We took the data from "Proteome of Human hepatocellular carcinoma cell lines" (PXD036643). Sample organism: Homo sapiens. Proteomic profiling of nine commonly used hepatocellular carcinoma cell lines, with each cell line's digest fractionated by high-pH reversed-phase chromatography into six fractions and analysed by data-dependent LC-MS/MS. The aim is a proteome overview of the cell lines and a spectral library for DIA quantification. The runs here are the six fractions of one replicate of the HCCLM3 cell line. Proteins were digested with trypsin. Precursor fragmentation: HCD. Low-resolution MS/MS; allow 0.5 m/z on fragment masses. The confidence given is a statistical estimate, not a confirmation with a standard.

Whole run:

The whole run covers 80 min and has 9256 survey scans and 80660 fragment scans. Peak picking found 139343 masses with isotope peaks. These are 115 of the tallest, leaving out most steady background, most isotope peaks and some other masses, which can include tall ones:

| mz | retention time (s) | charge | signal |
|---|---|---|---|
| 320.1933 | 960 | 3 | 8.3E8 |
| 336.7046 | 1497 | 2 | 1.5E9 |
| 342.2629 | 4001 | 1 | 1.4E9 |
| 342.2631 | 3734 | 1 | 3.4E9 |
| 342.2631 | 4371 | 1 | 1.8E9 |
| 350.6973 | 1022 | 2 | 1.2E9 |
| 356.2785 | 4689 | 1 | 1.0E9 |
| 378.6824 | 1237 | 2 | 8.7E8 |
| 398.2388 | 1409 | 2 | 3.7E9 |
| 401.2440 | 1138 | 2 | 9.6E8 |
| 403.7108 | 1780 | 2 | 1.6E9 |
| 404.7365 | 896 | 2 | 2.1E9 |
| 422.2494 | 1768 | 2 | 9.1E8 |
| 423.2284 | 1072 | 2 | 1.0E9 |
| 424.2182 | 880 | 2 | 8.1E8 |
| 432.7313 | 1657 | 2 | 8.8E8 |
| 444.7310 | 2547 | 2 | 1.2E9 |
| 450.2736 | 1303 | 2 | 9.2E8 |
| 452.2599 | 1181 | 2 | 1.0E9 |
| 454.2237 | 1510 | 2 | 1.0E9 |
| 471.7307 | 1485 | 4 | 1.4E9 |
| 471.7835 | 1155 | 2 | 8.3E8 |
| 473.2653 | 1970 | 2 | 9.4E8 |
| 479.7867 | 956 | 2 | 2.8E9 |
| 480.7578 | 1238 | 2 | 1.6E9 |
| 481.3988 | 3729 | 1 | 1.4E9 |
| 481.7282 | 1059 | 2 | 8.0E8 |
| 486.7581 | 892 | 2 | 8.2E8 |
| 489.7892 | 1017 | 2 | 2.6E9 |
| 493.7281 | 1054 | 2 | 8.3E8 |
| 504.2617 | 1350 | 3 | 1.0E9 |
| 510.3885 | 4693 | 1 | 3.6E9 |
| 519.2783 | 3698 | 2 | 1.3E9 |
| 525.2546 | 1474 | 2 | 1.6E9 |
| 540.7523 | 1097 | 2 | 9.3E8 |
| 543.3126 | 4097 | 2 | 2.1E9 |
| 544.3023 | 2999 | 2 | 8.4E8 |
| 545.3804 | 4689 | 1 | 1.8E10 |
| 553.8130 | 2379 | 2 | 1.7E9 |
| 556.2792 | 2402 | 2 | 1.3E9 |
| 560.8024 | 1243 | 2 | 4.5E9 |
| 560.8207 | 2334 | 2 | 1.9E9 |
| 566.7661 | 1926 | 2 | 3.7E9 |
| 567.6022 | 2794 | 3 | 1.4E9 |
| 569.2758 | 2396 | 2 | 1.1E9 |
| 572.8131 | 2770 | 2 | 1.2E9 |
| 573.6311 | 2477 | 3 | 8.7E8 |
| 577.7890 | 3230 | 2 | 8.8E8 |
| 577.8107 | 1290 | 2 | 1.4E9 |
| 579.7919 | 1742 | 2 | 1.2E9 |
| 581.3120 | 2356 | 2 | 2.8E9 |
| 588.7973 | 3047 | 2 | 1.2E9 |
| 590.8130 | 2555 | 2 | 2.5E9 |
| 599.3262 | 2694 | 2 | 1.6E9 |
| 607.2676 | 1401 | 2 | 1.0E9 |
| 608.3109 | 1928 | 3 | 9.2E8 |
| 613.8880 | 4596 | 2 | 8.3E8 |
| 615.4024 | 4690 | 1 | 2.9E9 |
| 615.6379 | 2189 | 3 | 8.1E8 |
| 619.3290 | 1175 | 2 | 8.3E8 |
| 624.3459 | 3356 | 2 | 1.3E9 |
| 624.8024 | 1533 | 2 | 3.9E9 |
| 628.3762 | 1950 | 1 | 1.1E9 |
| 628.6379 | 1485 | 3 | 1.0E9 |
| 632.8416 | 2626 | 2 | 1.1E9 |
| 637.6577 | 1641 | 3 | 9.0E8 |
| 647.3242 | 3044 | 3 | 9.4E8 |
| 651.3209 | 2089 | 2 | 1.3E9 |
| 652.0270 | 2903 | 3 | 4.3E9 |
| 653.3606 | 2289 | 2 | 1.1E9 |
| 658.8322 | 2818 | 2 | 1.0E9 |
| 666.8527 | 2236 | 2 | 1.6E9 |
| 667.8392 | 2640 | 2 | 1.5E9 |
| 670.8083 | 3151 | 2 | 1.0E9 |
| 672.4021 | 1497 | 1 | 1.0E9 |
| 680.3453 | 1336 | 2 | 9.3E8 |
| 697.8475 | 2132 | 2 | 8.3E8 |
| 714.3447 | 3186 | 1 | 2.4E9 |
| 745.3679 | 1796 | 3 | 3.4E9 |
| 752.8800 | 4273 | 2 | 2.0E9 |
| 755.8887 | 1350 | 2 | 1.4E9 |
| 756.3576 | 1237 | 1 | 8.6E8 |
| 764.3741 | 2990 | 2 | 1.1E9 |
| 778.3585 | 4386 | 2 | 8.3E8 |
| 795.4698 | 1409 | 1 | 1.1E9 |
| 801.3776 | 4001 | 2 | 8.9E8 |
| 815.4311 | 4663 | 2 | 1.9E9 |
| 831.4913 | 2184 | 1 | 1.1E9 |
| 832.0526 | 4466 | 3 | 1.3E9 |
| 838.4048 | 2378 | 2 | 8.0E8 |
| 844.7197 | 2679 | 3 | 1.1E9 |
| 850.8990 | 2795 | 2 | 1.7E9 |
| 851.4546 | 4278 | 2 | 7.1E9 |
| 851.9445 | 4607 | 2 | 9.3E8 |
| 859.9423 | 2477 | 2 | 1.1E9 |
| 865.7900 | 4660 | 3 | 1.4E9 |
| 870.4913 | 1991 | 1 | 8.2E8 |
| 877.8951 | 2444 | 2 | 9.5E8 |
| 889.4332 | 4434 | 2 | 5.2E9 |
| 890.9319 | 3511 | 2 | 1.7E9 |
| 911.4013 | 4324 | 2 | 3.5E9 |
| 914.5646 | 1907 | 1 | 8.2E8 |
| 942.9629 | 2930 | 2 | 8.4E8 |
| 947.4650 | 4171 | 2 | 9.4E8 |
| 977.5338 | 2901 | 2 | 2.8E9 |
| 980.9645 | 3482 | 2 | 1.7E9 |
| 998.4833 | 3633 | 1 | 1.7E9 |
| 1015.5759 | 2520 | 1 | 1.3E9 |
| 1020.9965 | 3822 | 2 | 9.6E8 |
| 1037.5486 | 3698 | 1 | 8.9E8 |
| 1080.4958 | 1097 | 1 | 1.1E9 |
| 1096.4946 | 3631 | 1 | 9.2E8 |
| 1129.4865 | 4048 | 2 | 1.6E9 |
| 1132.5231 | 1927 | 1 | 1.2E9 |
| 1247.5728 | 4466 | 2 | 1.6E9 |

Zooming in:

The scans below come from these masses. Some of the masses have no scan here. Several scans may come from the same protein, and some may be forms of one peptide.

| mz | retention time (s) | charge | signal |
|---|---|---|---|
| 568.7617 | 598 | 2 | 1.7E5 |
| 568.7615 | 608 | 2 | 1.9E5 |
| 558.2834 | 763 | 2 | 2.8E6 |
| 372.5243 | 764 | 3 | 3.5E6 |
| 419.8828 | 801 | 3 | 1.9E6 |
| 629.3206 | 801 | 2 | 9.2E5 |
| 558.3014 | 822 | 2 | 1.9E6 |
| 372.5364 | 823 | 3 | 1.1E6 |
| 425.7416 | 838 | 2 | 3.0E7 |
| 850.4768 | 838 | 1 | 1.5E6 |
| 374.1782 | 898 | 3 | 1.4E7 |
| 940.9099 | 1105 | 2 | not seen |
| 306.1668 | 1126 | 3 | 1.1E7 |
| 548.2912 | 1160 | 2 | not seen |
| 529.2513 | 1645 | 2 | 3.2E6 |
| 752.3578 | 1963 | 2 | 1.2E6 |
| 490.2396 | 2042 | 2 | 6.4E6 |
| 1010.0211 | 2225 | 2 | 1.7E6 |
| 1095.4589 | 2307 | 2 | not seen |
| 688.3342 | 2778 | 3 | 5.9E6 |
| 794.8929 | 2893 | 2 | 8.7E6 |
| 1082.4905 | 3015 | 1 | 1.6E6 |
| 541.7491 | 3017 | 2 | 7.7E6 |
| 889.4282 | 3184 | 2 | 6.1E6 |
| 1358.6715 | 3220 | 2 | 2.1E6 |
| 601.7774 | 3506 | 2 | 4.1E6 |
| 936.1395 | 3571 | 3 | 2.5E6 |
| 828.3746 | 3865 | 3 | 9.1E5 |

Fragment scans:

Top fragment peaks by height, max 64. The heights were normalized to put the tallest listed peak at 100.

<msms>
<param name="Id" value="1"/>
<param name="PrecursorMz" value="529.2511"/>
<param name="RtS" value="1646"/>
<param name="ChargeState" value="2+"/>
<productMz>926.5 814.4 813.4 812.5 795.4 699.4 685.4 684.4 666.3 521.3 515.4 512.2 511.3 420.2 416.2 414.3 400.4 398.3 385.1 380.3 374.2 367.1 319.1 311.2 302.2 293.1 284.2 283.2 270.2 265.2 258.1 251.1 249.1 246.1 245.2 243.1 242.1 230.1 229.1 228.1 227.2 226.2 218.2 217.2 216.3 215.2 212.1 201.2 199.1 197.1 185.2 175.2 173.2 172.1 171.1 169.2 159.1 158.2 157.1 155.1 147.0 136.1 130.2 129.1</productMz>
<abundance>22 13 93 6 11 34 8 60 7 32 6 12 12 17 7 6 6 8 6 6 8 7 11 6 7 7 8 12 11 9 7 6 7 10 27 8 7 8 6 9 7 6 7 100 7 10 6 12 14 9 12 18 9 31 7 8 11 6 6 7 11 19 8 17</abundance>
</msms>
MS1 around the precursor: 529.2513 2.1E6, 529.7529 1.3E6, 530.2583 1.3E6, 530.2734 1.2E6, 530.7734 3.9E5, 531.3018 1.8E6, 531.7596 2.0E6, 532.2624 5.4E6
Ranking:
* MLEYTTGSR	confident, 99%
Fragment matches: 175.2 = y1 +R, 319.1 = y3 +GS, 420.2 = y4 +T, 521.3 = y5 +T, 684.4 = y6 +Y, 813.4 = y7 +E, 926.5 = y8 +L, 245.2 = b2 +ML, 374.2 = b3 +E, 157.1 = y1-H2O, 302.2 = y3-NH3, 666.3 = y6-H2O, 795.4 = y7-H2O, 227.2 = b2-H2O, 228.1 = b2-NH3, 217.2 = a2, 136.1 = imm(Y), 685.4 = y6 13C, 814.4 = y7 13C

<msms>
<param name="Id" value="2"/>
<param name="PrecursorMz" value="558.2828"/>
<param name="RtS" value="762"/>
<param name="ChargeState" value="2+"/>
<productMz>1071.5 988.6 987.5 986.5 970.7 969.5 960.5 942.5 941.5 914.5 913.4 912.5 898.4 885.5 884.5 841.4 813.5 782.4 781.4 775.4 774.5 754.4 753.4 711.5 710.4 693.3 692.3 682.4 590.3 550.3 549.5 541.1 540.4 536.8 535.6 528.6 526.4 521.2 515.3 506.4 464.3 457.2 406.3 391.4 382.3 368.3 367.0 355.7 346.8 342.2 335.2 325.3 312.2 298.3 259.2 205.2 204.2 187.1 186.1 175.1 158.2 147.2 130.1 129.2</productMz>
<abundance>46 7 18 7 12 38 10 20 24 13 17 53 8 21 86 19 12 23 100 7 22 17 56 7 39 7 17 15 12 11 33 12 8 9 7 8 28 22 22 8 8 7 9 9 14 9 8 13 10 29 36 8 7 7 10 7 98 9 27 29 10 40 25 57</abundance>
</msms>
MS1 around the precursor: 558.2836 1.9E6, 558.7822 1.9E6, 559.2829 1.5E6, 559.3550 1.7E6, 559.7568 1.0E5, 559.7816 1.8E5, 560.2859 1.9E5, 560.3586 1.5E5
Ranking:
* AGGRPSPSAMGK	confident, 99%
Fragment matches: 147.2 = y1 +K, 204.2 = y2 +G, 335.2 = y3 +M, 406.3 = y4 +A, 590.3 = y6 +PS, 774.5 = y8 +PS, 987.5 = y10 +GR, 186.1 = b3 +AGG, 342.2 = b4 +R, 526.4 = b6 +PS, 312.2 = b7++ +P, 710.4 = b8 +S, 355.7 = b8++, 781.4 = b9 +A, 391.4 = b9++, 912.5 = b10 +M, 969.5 = b11 +G, 325.3 = b4-NH3, 692.3 = b8-H2O, 158.2 = a3, 682.4 = a8, 941.5 = a11, 129.2 = b2 or y1-H2O, 549.5 = parent-H2O++, 693.3 = b8-H2O 13C, 711.5 = b8 13C, 775.4 = y8 13C, 782.4 = b9 13C, 970.7 = b11 13C, 988.6 = y10 13C

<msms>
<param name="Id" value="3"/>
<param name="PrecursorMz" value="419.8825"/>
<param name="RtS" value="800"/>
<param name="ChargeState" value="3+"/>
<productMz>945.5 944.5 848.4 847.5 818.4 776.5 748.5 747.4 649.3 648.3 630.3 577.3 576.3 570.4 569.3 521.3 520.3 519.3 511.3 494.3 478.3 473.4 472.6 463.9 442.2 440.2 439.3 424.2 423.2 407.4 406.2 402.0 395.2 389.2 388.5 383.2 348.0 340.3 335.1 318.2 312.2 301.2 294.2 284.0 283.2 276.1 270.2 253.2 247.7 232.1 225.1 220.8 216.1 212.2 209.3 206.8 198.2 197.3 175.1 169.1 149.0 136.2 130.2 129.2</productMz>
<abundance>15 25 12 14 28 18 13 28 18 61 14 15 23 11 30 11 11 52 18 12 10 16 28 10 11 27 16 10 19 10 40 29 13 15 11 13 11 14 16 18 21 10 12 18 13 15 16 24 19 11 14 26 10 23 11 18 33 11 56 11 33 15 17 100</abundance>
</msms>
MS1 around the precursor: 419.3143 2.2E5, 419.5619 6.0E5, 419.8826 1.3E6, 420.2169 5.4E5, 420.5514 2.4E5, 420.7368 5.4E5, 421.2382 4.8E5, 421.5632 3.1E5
Ranking:
* KSSHAVELAC[Carbamidomethyl]R	confident, 99%
Fragment matches: 175.1 = y1 +R, 335.1 = y2 +C[Carbamidomethyl], 406.2 = y3 +A, 519.3 = y4 +L, 648.3 = y5 +E, 747.4 = y6 +V, 818.4 = y7 +A, 478.3 = y8++ +H, 216.1 = b2 +KS, 440.2 = b4 +SH, 220.8 = b4++, 511.3 = b5 +A, 318.2 = y2-NH3, 423.2 = b4-NH3, 198.2 = b2-H2O or b6-H2O+++, 407.4 = y3 13C, 520.3 = y4 13C, 649.3 = y5 13C, 748.5 = y6 13C

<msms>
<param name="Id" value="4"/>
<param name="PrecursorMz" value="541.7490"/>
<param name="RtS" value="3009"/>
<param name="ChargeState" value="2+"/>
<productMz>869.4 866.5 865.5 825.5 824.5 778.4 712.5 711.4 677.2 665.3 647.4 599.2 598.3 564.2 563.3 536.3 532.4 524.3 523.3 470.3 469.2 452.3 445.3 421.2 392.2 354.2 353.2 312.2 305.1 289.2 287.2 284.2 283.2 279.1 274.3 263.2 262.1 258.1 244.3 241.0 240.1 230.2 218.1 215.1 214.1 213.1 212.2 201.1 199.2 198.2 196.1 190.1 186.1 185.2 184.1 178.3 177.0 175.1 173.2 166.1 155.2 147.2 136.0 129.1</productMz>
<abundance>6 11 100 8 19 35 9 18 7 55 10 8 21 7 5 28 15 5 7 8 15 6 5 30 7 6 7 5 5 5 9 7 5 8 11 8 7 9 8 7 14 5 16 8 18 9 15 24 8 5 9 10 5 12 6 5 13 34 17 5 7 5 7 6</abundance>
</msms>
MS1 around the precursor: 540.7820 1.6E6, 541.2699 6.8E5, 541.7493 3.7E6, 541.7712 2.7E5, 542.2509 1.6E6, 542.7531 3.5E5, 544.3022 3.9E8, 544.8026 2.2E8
Ranking:
* GC[Carbamidomethyl]SLEDFVR	confident, 99%
Fragment matches: 175.1 = y1 +R, 274.3 = y2 +V, 421.2 = y3 +F, 536.3 = y4 +D, 665.3 = y5 +E, 778.4 = y6 +L, 865.5 = y7 +S, 218.1 = b2 +GC[Carbamidomethyl], 305.1 = b3 +S, 647.4 = y5-H2O, 287.2 = b3-H2O, 190.1 = a2, 866.5 = y7 13C

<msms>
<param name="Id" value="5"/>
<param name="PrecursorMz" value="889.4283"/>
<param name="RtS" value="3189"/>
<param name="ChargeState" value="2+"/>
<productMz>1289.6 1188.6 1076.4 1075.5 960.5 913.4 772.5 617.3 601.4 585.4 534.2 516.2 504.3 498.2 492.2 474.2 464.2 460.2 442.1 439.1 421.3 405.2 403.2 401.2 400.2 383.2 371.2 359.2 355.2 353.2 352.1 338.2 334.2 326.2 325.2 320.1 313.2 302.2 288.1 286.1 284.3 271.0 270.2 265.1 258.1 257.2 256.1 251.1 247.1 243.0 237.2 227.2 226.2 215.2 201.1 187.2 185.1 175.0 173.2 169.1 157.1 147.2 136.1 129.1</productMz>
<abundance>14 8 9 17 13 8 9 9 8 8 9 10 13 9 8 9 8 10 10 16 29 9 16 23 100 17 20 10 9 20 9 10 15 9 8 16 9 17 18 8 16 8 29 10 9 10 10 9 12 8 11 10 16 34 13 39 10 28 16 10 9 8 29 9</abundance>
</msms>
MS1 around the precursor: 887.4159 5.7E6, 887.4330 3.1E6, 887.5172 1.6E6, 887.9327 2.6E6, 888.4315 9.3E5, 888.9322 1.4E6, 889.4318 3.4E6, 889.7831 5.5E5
Ranking:
* SSLAETLDSTGSLDPQR selected as M+1	leaning, 70%
Fragment matches: 400.2 = y3 +PQR, 772.5 = y7, 960.5 = y9 +ST, 1075.5 = y10 +D, 1188.6 = y11 +L, 1289.6 = y12 +T, 288.1 = b3 +SSL, 359.2 = b4 +A, 286.1 = y2-NH3, 383.2 = y3-NH3, 498.2 = y4-NH3, 270.2 = b3-H2O, 147.2 = a2, 460.2 = a5, 157.1 = y1-H2O or b2-H2O, 175.0 = b2 or y1, 401.2 = y3 13C, 1076.4 = y10 13C

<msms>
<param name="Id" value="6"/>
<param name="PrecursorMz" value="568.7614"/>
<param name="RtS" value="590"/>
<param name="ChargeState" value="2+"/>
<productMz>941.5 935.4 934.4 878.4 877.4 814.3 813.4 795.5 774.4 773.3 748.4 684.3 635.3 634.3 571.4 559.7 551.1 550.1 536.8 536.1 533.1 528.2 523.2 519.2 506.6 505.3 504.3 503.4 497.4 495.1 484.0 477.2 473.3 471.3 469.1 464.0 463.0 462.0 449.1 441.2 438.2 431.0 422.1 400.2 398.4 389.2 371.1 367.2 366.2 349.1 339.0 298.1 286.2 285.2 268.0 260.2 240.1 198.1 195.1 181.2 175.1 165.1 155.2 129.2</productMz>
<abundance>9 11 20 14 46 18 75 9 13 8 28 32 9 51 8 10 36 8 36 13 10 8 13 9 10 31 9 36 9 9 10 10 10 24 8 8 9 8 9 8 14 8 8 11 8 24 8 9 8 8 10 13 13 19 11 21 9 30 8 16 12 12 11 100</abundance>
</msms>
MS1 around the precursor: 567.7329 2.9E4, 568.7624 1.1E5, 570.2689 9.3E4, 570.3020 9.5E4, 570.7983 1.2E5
Ranking:
* MKENPM[Oxidation]TNR	confident, 99%
Fragment matches: 175.1 = y1 +R, 634.3 = y5, 748.4 = y6 +N, 877.4 = y7 +E, 260.2 = b2 +MK, 389.2 = b3 +E, 371.1 = b3-H2O, 934.4 = a8, 503.4 = y8++ or b4, 559.7 = parent-H2O++, 635.3 = y5 13C, 878.4 = y7 13C

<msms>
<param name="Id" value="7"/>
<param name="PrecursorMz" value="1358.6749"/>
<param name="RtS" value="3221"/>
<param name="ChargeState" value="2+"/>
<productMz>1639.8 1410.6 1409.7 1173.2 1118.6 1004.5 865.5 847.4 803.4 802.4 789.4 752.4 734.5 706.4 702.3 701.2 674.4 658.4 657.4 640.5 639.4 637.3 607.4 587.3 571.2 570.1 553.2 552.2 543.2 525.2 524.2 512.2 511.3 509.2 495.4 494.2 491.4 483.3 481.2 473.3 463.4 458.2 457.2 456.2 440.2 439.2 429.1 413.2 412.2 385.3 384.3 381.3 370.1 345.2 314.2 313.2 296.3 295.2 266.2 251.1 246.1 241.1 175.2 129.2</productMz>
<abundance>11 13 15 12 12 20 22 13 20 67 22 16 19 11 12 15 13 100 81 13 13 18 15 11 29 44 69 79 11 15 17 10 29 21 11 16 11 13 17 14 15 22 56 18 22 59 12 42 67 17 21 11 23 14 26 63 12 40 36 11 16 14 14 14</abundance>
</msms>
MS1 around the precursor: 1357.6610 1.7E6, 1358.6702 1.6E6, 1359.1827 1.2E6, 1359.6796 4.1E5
Ranking:
* EEIHKDLLVTGAYEISDQ[Deamidated]SGGAGGLR	tentative, 50%
* EEIHKDLLVTGAYEISDQSGGAGGLR selected as M+1	doubtful, 10%
Fragment matches (first sequence): 175.2 = y1 +R, 345.2 = y3 +GL, 473.3 = y5 +AG, 587.3 = y7 +GG, 674.4 = y8 +S, 1118.6 = y12, 1639.8 = y17, 1173.2 = y23++, 509.2 = b4, 637.3 = b5 +K, 752.4 = b6 +D, 865.5 = b7 +L, 384.3 = y4-H2O, 456.2 = y5-NH3, 657.4 = y8-NH3, 241.1 = b2-H2O, 491.4 = b4-H2O, 734.5 = b6-H2O, 847.4 = b7-H2O, 481.2 = a4

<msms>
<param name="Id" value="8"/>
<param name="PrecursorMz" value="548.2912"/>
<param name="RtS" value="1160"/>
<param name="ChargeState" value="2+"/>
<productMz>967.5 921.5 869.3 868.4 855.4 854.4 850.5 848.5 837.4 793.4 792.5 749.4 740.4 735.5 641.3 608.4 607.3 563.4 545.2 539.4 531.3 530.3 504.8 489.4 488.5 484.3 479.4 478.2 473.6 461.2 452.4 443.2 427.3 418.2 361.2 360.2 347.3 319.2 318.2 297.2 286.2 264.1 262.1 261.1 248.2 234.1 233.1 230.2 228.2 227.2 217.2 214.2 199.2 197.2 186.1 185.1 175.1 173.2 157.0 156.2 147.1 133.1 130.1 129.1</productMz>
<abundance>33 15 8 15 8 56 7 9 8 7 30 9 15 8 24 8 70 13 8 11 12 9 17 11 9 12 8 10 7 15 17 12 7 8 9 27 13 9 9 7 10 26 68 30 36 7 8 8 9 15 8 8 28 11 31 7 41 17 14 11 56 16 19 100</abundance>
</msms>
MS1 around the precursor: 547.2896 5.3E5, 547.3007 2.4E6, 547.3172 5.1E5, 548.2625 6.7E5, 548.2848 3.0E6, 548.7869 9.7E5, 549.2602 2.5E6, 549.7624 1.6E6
Ranking:
* KVQKEQADK with a sodium ion in place of a proton (+21.982 Da) (unlocalised)	fairly confident, 90%
Fragment matches: 147.1 = y1 +K, 262.1 = y2 +D, 461.2 = y4 +QA, 740.4 = y6 +KE[Cation:Na], 868.4 = y7 +Q, 967.5 = y8 +V, 228.2 = b2 +KV, 484.3 = b4 +QK, 318.2 = b5++ +E[Cation:Na], 129.1 = y1-H2O, 443.2 = y4-H2O, 850.5 = y7-H2O, 735.5 = a6, 921.5 = a8, 539.4 = parent-H2O++, 869.3 = y7 13C

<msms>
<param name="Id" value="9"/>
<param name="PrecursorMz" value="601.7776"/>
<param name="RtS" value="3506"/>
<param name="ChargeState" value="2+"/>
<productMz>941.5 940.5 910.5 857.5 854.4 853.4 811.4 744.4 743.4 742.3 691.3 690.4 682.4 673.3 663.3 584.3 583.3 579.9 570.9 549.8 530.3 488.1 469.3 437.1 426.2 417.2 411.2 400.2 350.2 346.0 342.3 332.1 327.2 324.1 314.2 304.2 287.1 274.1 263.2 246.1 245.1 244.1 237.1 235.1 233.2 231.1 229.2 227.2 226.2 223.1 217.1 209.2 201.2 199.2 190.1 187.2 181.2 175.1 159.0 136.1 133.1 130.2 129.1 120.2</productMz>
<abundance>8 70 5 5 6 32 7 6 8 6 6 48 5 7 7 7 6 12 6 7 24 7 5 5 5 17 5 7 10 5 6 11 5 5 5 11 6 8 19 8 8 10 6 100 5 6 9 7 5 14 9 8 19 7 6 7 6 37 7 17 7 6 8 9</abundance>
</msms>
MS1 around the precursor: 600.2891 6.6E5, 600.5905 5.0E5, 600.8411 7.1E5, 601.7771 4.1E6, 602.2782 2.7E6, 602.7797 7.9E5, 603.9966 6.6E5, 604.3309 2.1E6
Ranking:
* DFSYC[Carbamidomethyl]ILER	confident, 99%
Fragment matches: 175.1 = y1 +R, 304.2 = y2 +E, 417.2 = y3 +L, 530.3 = y4 +I, 690.4 = y5 +C[Carbamidomethyl], 853.4 = y6 +Y, 940.5 = y7 +S, 263.2 = b2 +DF, 350.2 = b3 +S, 287.1 = y2-NH3, 400.2 = y3-NH3, 332.1 = b3-H2O, 235.1 = a2, 120.2 = imm(F), 136.1 = imm(Y), 691.3 = y5 13C, 854.4 = y6 13C, 941.5 = y7 13C

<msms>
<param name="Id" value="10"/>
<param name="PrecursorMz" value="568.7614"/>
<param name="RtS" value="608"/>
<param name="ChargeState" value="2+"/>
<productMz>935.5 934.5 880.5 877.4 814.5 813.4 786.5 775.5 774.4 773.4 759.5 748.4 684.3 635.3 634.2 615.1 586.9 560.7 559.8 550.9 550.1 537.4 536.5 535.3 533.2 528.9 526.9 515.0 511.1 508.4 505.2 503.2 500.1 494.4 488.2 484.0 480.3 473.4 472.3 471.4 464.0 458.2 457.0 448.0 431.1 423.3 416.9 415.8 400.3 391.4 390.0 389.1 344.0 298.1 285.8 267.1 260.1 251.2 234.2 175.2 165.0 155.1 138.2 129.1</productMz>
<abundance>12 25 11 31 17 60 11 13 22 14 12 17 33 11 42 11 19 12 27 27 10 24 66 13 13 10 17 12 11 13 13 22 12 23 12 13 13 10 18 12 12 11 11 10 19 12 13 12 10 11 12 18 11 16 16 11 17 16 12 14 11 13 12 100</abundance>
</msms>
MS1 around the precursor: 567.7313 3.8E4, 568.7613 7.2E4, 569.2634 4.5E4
Same precursor as scan 6 and at about the same time. The peaks in common include scan 6's b2, b3, y1, y5, y6 and y7.
Ranking:
* MKENPM[Oxidation]TNR	confident, 99%
Fragment matches: 175.2 = y1 +R, 634.2 = y5, 748.4 = y6 +N, 877.4 = y7 +E, 260.1 = b2 +MK, 389.1 = b3 +E, 503.2 = b4 +N, 559.8 = parent-H2O++, 635.3 = y5 13C

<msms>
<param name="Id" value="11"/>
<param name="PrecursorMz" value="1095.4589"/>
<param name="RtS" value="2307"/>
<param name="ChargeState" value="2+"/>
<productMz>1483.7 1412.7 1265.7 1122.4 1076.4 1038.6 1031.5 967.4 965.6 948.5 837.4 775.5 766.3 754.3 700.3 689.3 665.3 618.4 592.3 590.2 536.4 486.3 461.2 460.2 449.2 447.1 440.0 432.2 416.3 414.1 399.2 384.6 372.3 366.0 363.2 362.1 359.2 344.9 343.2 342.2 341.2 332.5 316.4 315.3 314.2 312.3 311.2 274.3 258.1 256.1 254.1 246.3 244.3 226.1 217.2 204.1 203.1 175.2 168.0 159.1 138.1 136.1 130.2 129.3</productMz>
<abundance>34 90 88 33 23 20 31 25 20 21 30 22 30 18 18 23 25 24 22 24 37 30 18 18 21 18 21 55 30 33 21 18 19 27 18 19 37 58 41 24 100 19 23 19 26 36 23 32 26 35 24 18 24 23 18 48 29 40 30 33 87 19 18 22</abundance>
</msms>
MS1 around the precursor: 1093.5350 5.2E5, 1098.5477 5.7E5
Ranking:
* DSC[Carbamidomethyl]SWAAFGDQQATESHHR	confident, 99%
Fragment matches: 312.3 = y2 +HR, 449.2 = y3 +H, 536.4 = y4 +S, 665.3 = y5 +E, 766.3 = y6 +T, 837.4 = y7 +A, 965.6 = y8 +Q, 1265.7 = y11 +GDQ, 1412.7 = y12 +F, 1483.7 = y13 +A, 203.1 = b2 +DS, 363.2 = b3 +C[Carbamidomethyl], 948.5 = y8-NH3, 432.2 = b4-H2O, 618.4 = b5-H2O, 689.3 = b6-H2O, 175.2 = y1 or a2, 159.1 = imm(W)

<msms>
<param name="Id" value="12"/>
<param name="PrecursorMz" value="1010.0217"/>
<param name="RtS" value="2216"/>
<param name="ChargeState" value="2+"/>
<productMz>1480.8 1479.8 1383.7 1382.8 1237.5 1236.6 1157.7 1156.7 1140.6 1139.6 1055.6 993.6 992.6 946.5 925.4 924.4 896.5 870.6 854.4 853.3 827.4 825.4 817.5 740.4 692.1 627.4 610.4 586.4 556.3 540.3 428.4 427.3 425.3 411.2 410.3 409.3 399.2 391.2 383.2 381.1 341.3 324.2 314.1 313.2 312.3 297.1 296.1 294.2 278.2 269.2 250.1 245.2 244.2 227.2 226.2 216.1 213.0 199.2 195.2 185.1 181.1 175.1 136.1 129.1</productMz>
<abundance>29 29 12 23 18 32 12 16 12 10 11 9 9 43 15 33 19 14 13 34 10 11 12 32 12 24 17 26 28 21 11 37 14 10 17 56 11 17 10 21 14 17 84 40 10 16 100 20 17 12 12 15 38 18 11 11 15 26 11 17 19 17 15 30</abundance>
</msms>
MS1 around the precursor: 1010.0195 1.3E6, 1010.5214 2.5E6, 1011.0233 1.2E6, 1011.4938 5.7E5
Ranking:
* DPTLLPPETGGAGGEAPSKPK	confident, 99%
Fragment matches: 244.2 = y2 +PK, 556.3 = y5 +PSK, 627.4 = y6 +A, 1055.6 = y12, 1156.7 = y13 +T, 1382.8 = y15 +PE, 692.1 = y15++, 1479.8 = y16 +P, 740.4 = y16++, 853.3 = y18++ +LL, 213.0 = b2 +DP, 314.1 = b3 +T, 427.3 = b4 +L, 540.3 = b5 +L, 129.1 = y1-H2O, 226.2 = y2-H2O, 227.2 = y2-NH3, 610.4 = y6-NH3, 1139.6 = y13-NH3, 296.1 = b3-H2O, 409.3 = b4-H2O, 946.5 = b9-H2O, 185.1 = a2, 399.2 = a4, 993.6 = a10, 410.3 = b4-H2O 13C, 428.4 = b4 13C, 1157.7 = y13 13C, 1383.7 = y15 13C, 1480.8 = y16 13C

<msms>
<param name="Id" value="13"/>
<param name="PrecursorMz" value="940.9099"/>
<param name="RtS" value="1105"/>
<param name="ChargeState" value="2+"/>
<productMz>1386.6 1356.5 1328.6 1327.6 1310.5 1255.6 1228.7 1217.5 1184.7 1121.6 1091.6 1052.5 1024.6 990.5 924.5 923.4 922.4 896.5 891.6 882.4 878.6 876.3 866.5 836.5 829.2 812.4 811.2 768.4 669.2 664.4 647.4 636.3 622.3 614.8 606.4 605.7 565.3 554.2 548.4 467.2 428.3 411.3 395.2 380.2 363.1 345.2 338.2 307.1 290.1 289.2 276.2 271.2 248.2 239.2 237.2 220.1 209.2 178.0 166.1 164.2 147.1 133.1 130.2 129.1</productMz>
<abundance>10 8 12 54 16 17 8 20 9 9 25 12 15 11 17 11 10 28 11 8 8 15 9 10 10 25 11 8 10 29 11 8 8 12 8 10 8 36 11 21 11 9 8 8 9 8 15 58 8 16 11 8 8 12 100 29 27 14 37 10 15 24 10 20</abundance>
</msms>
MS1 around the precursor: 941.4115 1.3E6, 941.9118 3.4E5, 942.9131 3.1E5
Ranking:
* VHTGLRPYQC[Carbamidomethyl]DSC[Carbamidomethyl]C[Carbamidomethyl]K	confident, 99%
Fragment matches: 147.1 = y1 +K, 307.1 = y2 +C[Carbamidomethyl], 467.2 = y3 +C[Carbamidomethyl], 554.2 = y4 +S, 669.2 = y5 +D, 829.2 = y6 +C[Carbamidomethyl], 1217.5 = y9 +PYQ, 891.6 = y14++, 237.2 = b2 +VH, 338.2 = b3 +T, 395.2 = b4 +G, 664.4 = b6 +LR, 924.5 = b8 +PY, 1052.5 = b9 +Q, 1327.6 = b11 +C[Carbamidomethyl]D, 129.1 = y1-H2O, 289.2 = y2-H2O, 811.2 = y6-H2O, 1356.5 = y10-NH3, 647.4 = b6-NH3, 1310.5 = b11-NH3, 209.2 = a2, 636.3 = a6, 896.5 = a8, 1024.6 = a9, 1328.6 = b11 13C

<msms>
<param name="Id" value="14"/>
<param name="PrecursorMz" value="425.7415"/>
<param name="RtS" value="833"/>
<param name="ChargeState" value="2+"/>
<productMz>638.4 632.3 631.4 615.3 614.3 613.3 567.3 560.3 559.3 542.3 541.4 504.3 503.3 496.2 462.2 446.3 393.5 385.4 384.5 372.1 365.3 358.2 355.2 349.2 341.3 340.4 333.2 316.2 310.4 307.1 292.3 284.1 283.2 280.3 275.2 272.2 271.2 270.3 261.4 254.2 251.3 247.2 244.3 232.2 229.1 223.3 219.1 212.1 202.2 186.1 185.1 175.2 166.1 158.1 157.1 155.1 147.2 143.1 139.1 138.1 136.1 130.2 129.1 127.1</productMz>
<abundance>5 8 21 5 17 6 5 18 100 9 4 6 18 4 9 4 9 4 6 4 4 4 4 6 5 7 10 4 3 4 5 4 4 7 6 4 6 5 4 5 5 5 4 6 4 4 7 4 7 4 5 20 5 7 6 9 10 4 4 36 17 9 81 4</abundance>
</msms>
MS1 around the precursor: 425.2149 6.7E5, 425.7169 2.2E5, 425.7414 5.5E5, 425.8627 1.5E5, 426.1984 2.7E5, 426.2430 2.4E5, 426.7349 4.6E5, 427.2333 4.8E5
Ranking:
* QYLLTGR	fairly confident, 95%
Fragment matches: 175.2 = y1 +R, 232.2 = y2 +G, 333.2 = y3 +T, 446.3 = y4 +L, 559.3 = y5 +L, 292.3 = b2 +QY, 316.2 = y3-NH3, 541.4 = y5-H2O, 542.3 = y5-NH3, 275.2 = b2-NH3, 136.1 = imm(Y), 560.3 = y5 13C

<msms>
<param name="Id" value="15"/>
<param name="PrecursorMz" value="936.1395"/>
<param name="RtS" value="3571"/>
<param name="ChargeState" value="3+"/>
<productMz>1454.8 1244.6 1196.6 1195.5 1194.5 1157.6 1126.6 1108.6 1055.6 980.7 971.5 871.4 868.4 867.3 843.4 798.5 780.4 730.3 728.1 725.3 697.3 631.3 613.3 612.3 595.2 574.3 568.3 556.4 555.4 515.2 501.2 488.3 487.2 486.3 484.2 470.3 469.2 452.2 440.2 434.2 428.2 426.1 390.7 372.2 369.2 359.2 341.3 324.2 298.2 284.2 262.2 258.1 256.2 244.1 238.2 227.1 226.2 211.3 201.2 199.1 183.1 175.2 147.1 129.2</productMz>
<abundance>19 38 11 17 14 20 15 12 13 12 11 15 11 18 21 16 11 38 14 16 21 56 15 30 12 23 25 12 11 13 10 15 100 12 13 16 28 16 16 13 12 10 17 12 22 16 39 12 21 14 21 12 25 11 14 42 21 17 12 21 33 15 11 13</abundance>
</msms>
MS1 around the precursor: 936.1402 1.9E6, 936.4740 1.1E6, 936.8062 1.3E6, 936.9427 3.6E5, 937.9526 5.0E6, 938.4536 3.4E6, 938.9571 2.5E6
Ranking:
* PSALAQETSLGAPEPLSGEQLVGSPQDK	confident, 99%
Fragment matches: 147.1 = y1 +K, 262.2 = y2 +D, 487.2 = y4 +PQ, 574.3 = y5 +S, 631.3 = y6 +G, 730.3 = y7 +V, 843.4 = y8 +L, 971.5 = y9 +Q, 486.3 = y9++, 1157.6 = y11 +GE, 1244.6 = y12 +S, 1454.8 = y14 +PL, 728.1 = y14++, 256.2 = b3 +PSA, 369.2 = b4 +L, 440.2 = b5 +A, 568.3 = b6 +Q, 697.3 = b7 +E, 798.5 = b8 +T, 1126.6 = b12, 725.3 = b15++ +PEP, 372.2 = y3-H2O, 238.2 = b3-H2O, 780.4 = b8-H2O, 341.3 = a4, 244.1 = y2-H2O or y4++, 1055.6 = b11 or y21++, 488.3 = y4 13C

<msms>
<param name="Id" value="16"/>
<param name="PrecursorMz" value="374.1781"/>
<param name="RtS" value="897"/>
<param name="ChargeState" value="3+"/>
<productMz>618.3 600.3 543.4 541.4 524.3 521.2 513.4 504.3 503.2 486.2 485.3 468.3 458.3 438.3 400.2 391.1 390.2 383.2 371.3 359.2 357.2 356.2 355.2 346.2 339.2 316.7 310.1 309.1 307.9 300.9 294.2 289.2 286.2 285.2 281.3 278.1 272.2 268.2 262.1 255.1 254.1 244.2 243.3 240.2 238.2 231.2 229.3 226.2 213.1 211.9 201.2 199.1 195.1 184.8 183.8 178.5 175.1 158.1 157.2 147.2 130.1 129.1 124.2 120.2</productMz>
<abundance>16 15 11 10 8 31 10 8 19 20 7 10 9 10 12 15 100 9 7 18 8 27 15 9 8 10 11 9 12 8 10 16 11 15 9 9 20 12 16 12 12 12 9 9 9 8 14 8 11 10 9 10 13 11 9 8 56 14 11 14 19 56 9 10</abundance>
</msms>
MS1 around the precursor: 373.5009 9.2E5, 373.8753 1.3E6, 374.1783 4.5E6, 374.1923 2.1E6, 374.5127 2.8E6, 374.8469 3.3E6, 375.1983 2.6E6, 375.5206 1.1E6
Compared with scan 10, the neutral mass is about 16.00 Da lighter. The peaks in common include scan 10's b4 and y1. Moved by the same mass: scan 10's y5 to 618.3.
Ranking:
* MKENPMTNR	confident, 98%
Fragment matches: 175.1 = y1 +R, 289.2 = y2 +N, 390.2 = y3 +T, 521.2 = y4 +M, 618.3 = y5 +P, 503.2 = b4, 600.3 = b5 +P, 158.1 = y1-NH3, 272.2 = y2-NH3, 371.3 = b3-H2O, 485.3 = b4-H2O, 300.9 = b5++ or y5-H2O++, 391.1 = y3 13C, 504.3 = b4 13C

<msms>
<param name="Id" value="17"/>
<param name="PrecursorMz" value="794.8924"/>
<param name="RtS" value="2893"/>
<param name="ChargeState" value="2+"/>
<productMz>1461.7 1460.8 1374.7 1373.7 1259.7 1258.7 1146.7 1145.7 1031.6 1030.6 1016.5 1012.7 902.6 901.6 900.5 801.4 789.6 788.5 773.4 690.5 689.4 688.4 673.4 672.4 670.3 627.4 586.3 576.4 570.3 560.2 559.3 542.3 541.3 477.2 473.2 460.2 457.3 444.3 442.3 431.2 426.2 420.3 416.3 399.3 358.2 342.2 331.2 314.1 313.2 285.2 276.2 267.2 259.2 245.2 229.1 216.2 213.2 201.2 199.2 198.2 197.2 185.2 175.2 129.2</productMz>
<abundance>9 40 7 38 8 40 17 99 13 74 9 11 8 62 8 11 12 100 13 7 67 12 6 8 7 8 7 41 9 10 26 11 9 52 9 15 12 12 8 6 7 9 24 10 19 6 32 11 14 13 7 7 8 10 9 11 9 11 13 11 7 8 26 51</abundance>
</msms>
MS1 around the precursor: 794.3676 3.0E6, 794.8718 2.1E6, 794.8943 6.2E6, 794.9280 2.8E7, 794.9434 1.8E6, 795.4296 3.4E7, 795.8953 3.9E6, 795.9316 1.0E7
Ranking:
* LTEDNSQNQDLIAK	confident, 99%
Fragment matches: 331.2 = y3 +IAK, 444.3 = y4 +L, 559.3 = y5 +D, 801.4 = y7 +NQ, 1016.5 = y9 +SQ, 788.5 = b7, 1030.6 = b9 +NQ, 1145.7 = b10 +D, 1258.7 = b11 +L, 129.2 = y1-H2O, 201.2 = y2-NH3, 426.2 = y4-H2O, 670.3 = y6-NH3, 197.2 = b2-H2O, 1012.7 = b9-H2O, 431.2 = a4, 560.2 = y5 13C, 789.6 = b7 13C, 1031.6 = b9 13C, 1146.7 = b10 13C, 1259.7 = b11 13C

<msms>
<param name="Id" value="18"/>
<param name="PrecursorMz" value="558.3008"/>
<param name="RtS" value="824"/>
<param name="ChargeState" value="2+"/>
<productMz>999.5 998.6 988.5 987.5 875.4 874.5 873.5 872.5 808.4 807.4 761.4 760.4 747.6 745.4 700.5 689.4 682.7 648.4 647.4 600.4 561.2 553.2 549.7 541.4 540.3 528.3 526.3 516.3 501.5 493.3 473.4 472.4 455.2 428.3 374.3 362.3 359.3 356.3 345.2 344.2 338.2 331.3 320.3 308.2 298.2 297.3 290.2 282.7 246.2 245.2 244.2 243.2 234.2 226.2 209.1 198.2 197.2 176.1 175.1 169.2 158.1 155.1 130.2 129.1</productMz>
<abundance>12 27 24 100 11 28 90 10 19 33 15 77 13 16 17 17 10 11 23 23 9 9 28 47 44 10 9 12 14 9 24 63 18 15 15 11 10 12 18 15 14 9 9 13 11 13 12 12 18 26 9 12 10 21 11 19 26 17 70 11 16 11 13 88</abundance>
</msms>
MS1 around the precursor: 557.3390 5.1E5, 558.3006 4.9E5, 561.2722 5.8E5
Ranking:
* KNIC[Carbamidomethyl]QPVTR	confident, 99%
Fragment matches: 175.1 = y1 +R, 472.4 = y4 +PVT, 600.4 = y5 +Q, 760.4 = y6 +C[Carbamidomethyl], 873.5 = y7 +I, 987.5 = y8 +N, 243.2 = b2 +KN, 356.3 = b3 +I, 516.3 = b4 +C[Carbamidomethyl], 158.1 = y1-NH3, 226.2 = b2-NH3, 338.2 = b3-H2O, 473.4 = y4 13C, 761.4 = y6 13C, 874.5 = y7 13C, 988.5 = y8 13C

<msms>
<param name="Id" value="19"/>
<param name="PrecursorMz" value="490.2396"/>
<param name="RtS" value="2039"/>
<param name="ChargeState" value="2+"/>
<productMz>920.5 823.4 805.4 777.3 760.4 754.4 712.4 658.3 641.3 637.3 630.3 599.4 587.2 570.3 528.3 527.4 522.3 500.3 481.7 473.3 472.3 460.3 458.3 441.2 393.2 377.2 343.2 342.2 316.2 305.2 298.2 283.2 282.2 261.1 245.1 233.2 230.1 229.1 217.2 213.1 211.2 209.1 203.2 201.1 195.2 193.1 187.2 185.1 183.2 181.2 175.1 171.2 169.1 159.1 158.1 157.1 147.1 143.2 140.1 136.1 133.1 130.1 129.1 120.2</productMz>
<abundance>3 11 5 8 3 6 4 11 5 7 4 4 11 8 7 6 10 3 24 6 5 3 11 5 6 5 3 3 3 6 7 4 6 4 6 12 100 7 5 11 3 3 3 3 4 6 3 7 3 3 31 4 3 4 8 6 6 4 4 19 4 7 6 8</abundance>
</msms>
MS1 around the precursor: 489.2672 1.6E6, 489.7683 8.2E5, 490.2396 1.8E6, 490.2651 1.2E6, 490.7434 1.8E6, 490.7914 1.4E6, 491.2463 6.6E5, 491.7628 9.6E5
Ranking:
* RWDEAFR	confident, 99%
Fragment matches: 175.1 = y1 +R, 393.2 = y3 +AF, 522.3 = y4 +E, 637.3 = y5 +D, 823.4 = y6 +W, 343.2 = b2 +RW, 458.3 = b3 +D, 587.2 = b4 +E, 658.3 = b5 +A, 157.1 = y1-H2O, 158.1 = y1-NH3, 305.2 = y2-NH3, 441.2 = b3-NH3, 641.3 = b5-NH3, 129.1 = a1, 777.3 = a6, 120.2 = imm(F)

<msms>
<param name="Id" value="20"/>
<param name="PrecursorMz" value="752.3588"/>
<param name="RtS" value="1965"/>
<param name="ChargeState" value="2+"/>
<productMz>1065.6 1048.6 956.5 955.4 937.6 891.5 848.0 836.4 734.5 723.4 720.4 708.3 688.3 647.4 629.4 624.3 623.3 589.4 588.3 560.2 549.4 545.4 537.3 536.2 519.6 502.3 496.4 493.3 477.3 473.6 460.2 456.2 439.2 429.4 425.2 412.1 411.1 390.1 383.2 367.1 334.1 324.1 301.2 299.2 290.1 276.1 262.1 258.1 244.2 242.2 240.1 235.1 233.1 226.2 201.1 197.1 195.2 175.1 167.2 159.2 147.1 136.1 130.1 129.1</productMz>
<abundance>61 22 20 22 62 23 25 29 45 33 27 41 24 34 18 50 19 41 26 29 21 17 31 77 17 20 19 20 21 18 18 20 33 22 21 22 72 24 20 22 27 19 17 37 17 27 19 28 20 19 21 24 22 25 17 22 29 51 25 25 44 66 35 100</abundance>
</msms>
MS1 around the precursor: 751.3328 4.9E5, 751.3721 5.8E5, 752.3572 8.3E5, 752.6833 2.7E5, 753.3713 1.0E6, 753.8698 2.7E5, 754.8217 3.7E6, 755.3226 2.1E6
Ranking:
* DEGHQTLVFSQSR	confident, 99%
Fragment matches: 175.1 = y1 +R, 262.1 = y2 +S, 390.1 = y3 +Q, 477.3 = y4 +S, 624.3 = y5 +F, 723.4 = y6 +V, 836.4 = y7 +L, 937.6 = y8 +T, 1065.6 = y9 +Q, 439.2 = b4, 244.2 = y2-H2O, 460.2 = y4-NH3, 1048.6 = y9-NH3, 411.1 = a4

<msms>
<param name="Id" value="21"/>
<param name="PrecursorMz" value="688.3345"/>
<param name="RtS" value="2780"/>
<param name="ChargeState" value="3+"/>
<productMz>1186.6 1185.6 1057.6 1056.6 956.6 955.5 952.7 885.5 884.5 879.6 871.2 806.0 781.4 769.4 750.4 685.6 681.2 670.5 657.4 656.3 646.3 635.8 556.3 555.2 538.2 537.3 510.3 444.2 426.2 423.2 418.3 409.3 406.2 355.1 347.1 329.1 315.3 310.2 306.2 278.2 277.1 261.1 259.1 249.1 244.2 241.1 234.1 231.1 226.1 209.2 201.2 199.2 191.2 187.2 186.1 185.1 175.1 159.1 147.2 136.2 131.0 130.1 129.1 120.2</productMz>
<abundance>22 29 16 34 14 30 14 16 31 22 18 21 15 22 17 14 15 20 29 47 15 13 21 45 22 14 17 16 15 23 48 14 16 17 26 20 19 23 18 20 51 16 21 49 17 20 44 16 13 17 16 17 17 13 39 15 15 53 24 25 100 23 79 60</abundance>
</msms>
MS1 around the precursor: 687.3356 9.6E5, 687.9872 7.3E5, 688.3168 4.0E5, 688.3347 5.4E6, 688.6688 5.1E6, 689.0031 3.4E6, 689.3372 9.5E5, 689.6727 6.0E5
Ranking:
* SAFEEEGKETADITHALSK	confident, 99%
Fragment matches: 147.2 = y1 +K, 234.1 = y2 +S, 418.3 = y4 +AL, 555.2 = y5 +H, 656.3 = y6 +T, 769.4 = y7 +I, 884.5 = y8 +D, 955.5 = y9 +A, 1056.6 = y10 +T, 1185.6 = y11 +E, 750.4 = y14++ +EGK, 879.6 = y16++ +EE, 635.8 = y17+++ +F, 159.1 = b2 +SA, 306.2 = b3 +F, 129.1 = y1-H2O, 537.3 = y5-H2O, 131.0 = a2, 120.2 = imm(F), 556.3 = y5 13C, 885.5 = y8 13C, 956.6 = y9 13C, 1057.6 = y10 13C, 1186.6 = y11 13C

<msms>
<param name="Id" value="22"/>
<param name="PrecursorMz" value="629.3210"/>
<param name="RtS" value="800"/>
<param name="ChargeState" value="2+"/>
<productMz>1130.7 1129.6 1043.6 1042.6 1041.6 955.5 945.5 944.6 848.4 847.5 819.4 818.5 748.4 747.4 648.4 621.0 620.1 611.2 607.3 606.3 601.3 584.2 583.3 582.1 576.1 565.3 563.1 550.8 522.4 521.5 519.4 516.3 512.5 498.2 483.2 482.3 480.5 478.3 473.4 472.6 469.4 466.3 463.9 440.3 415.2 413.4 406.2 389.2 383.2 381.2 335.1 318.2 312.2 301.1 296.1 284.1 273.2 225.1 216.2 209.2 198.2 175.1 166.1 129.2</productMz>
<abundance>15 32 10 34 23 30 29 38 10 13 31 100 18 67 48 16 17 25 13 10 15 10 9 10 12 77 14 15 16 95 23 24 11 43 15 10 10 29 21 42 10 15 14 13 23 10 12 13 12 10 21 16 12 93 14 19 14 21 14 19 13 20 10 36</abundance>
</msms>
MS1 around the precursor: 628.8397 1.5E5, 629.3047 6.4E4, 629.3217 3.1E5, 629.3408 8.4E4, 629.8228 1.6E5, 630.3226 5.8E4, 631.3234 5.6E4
Same neutral mass as scan 3, in a different charge state and at about the same time. Shared peaks include that scan's y1, y2, y3, y4, y5, y6, y7 and y8++.
Ranking:
* KSSHAVELAC[Carbamidomethyl]R	confident, 99%
Fragment matches: 175.1 = y1 +R, 335.1 = y2 +C[Carbamidomethyl], 406.2 = y3 +A, 519.4 = y4 +L, 648.4 = y5 +E, 747.4 = y6 +V, 818.5 = y7 +A, 955.5 = y8 +H, 478.3 = y8++, 1042.6 = y9 +S, 1129.6 = y10 +S, 565.3 = y10++, 216.2 = b2 +KS, 440.3 = b4 +SH, 318.2 = y2-NH3, 389.2 = y3-NH3, 198.2 = b2-H2O, 748.4 = y6 13C, 819.4 = y7 13C, 1043.6 = y9 13C, 1130.7 = y10 13C

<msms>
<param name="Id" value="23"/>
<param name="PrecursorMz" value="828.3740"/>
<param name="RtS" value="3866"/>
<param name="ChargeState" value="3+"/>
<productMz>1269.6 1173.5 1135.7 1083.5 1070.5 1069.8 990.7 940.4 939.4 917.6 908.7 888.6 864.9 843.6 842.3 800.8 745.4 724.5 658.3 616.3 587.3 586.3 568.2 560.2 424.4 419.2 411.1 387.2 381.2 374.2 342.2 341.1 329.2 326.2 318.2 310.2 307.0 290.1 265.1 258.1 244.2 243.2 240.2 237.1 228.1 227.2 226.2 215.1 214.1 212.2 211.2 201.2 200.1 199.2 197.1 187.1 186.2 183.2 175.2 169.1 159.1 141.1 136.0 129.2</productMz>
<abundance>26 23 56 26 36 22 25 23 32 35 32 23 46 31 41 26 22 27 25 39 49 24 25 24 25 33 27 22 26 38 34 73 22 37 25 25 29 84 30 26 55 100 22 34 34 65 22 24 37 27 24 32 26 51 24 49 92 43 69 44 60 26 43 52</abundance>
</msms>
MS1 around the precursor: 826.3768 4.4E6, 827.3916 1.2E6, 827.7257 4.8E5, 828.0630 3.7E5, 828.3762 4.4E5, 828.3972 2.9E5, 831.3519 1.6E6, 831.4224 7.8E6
Ranking:
* NVMSAFGLTDDQVSGPPSAPAEDR plus a sodium ion in place of a proton (+21.982 Da), site not determined	fairly confident, 90%
Fragment matches: 175.2 = y1 +R, 290.1 = y2 +D, 419.2 = y3 +E, 587.3 = y5 +PA, 658.3 = y6 +A, 745.4 = y7 +S, 842.3 = y8 +P, 939.4 = y9 +P, 1083.5 = y11 +SG, 724.5 = y14++ +D[Cation:Na]QV, 917.6 = y18++, 1135.7 = y22++, 214.1 = b2 +NV, 1173.5 = b11, 197.1 = b2-NH3, 186.2 = a2, 940.4 = y9 13C

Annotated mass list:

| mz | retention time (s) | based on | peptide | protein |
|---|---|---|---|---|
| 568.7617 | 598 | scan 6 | MKENPM[Oxidation]TNR | SULT1C2 |
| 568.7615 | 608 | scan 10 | MKENPM[Oxidation]TNR | SULT1C2 |
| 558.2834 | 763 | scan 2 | AGGRPSPSAMGK | LARP4B |
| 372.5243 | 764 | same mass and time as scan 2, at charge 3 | AGGRPSPSAMGK | LARP4B |
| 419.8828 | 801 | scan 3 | KSSHAVELAC[Carbamidomethyl]R | ATXN10 |
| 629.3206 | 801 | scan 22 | KSSHAVELAC[Carbamidomethyl]R | ATXN10 |
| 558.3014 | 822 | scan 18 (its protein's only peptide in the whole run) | KNIC[Carbamidomethyl]QPVTR | SLFN5 (rests on one peptide) |
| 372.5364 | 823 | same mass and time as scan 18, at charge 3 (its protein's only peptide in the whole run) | KNIC[Carbamidomethyl]QPVTR | SLFN5 (rests on one peptide) |
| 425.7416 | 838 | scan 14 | QYLLTGR | TIMP3 |
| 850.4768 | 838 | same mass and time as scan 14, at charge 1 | QYLLTGR | TIMP3 |
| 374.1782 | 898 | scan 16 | MKENPMTNR | SULT1C2 |
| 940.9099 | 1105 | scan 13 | VHTGLRPYQC[Carbamidomethyl]DSC[Carbamidomethyl]C[Carbamidomethyl]K | ZBTB7A |
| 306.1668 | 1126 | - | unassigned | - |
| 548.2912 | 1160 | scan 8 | KVQKEQADK + a sodium ion in place of a proton (+21.982 Da) (site open) | RAB13 |
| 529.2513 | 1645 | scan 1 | MLEYTTGSR | GTF3C1 |
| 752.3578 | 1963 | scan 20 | DEGHQTLVFSQSR | ERCC6L |
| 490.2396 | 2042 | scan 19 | RWDEAFR | APEX1 |
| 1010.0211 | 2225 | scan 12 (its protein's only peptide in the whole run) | DPTLLPPETGGAGGEAPSKPK | BCAS1 (rests on one peptide) |
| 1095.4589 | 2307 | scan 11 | DSC[Carbamidomethyl]SWAAFGDQQATESHHR | AFTPH |
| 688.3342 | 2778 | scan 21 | SAFEEEGKETADITHALSK | RAB3GAP1 |
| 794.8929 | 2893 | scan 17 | LTEDNSQNQDLIAK | ATXN10 |
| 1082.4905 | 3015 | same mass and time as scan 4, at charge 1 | GC[Carbamidomethyl]SLEDFVR | RAB3GAP1 |
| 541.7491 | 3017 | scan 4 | GC[Carbamidomethyl]SLEDFVR | RAB3GAP1 |
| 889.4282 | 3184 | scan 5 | SSLAETLDSTGSLDPQR selected as M+1 (uncertain) | SLC23A2, if the peptide is right |
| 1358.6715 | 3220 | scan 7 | EEIHKDLLVTGAYEISDQ[Deamidated]SGGAGGLR (only a guess) | TMED10, if the peptide is right |
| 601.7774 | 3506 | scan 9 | DFSYC[Carbamidomethyl]ILER | GTF3C1 |
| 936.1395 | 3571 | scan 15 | PSALAQETSLGAPEPLSGEQLVGSPQDK | ERCC6L |
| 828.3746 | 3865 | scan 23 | NVMSAFGLTDDQVSGPPSAPAEDR + a sodium ion in place of a proton (+21.982 Da) (site open) | TFG |

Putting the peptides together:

- Scans 1 and 9: 2 peptides of General transcription factor 3C polypeptide 1 (GTF3C1, Q12789). These scans cover residues 175-183 and 1093-1101 of its 2109 residues.
- Scans 3, 17 and 22: 2 peptides of Ataxin-10 (ATXN10, Q9UBB4). These scans cover residues 56-66 and 425-438 of its 475 residues.
- Scans 4 and 21: 2 peptides of Rab3 GTPase-activating protein catalytic subunit (RAB3GAP1, Q15042). These scans cover residues 348-366 and 692-700 of its 981 residues.
- Scans 15 and 20: 2 peptides of DNA excision repair protein ERCC-6-like (ERCC6L, Q2NKX8). These scans cover residues 474-486 and 1165-1192 of its 1250 residues.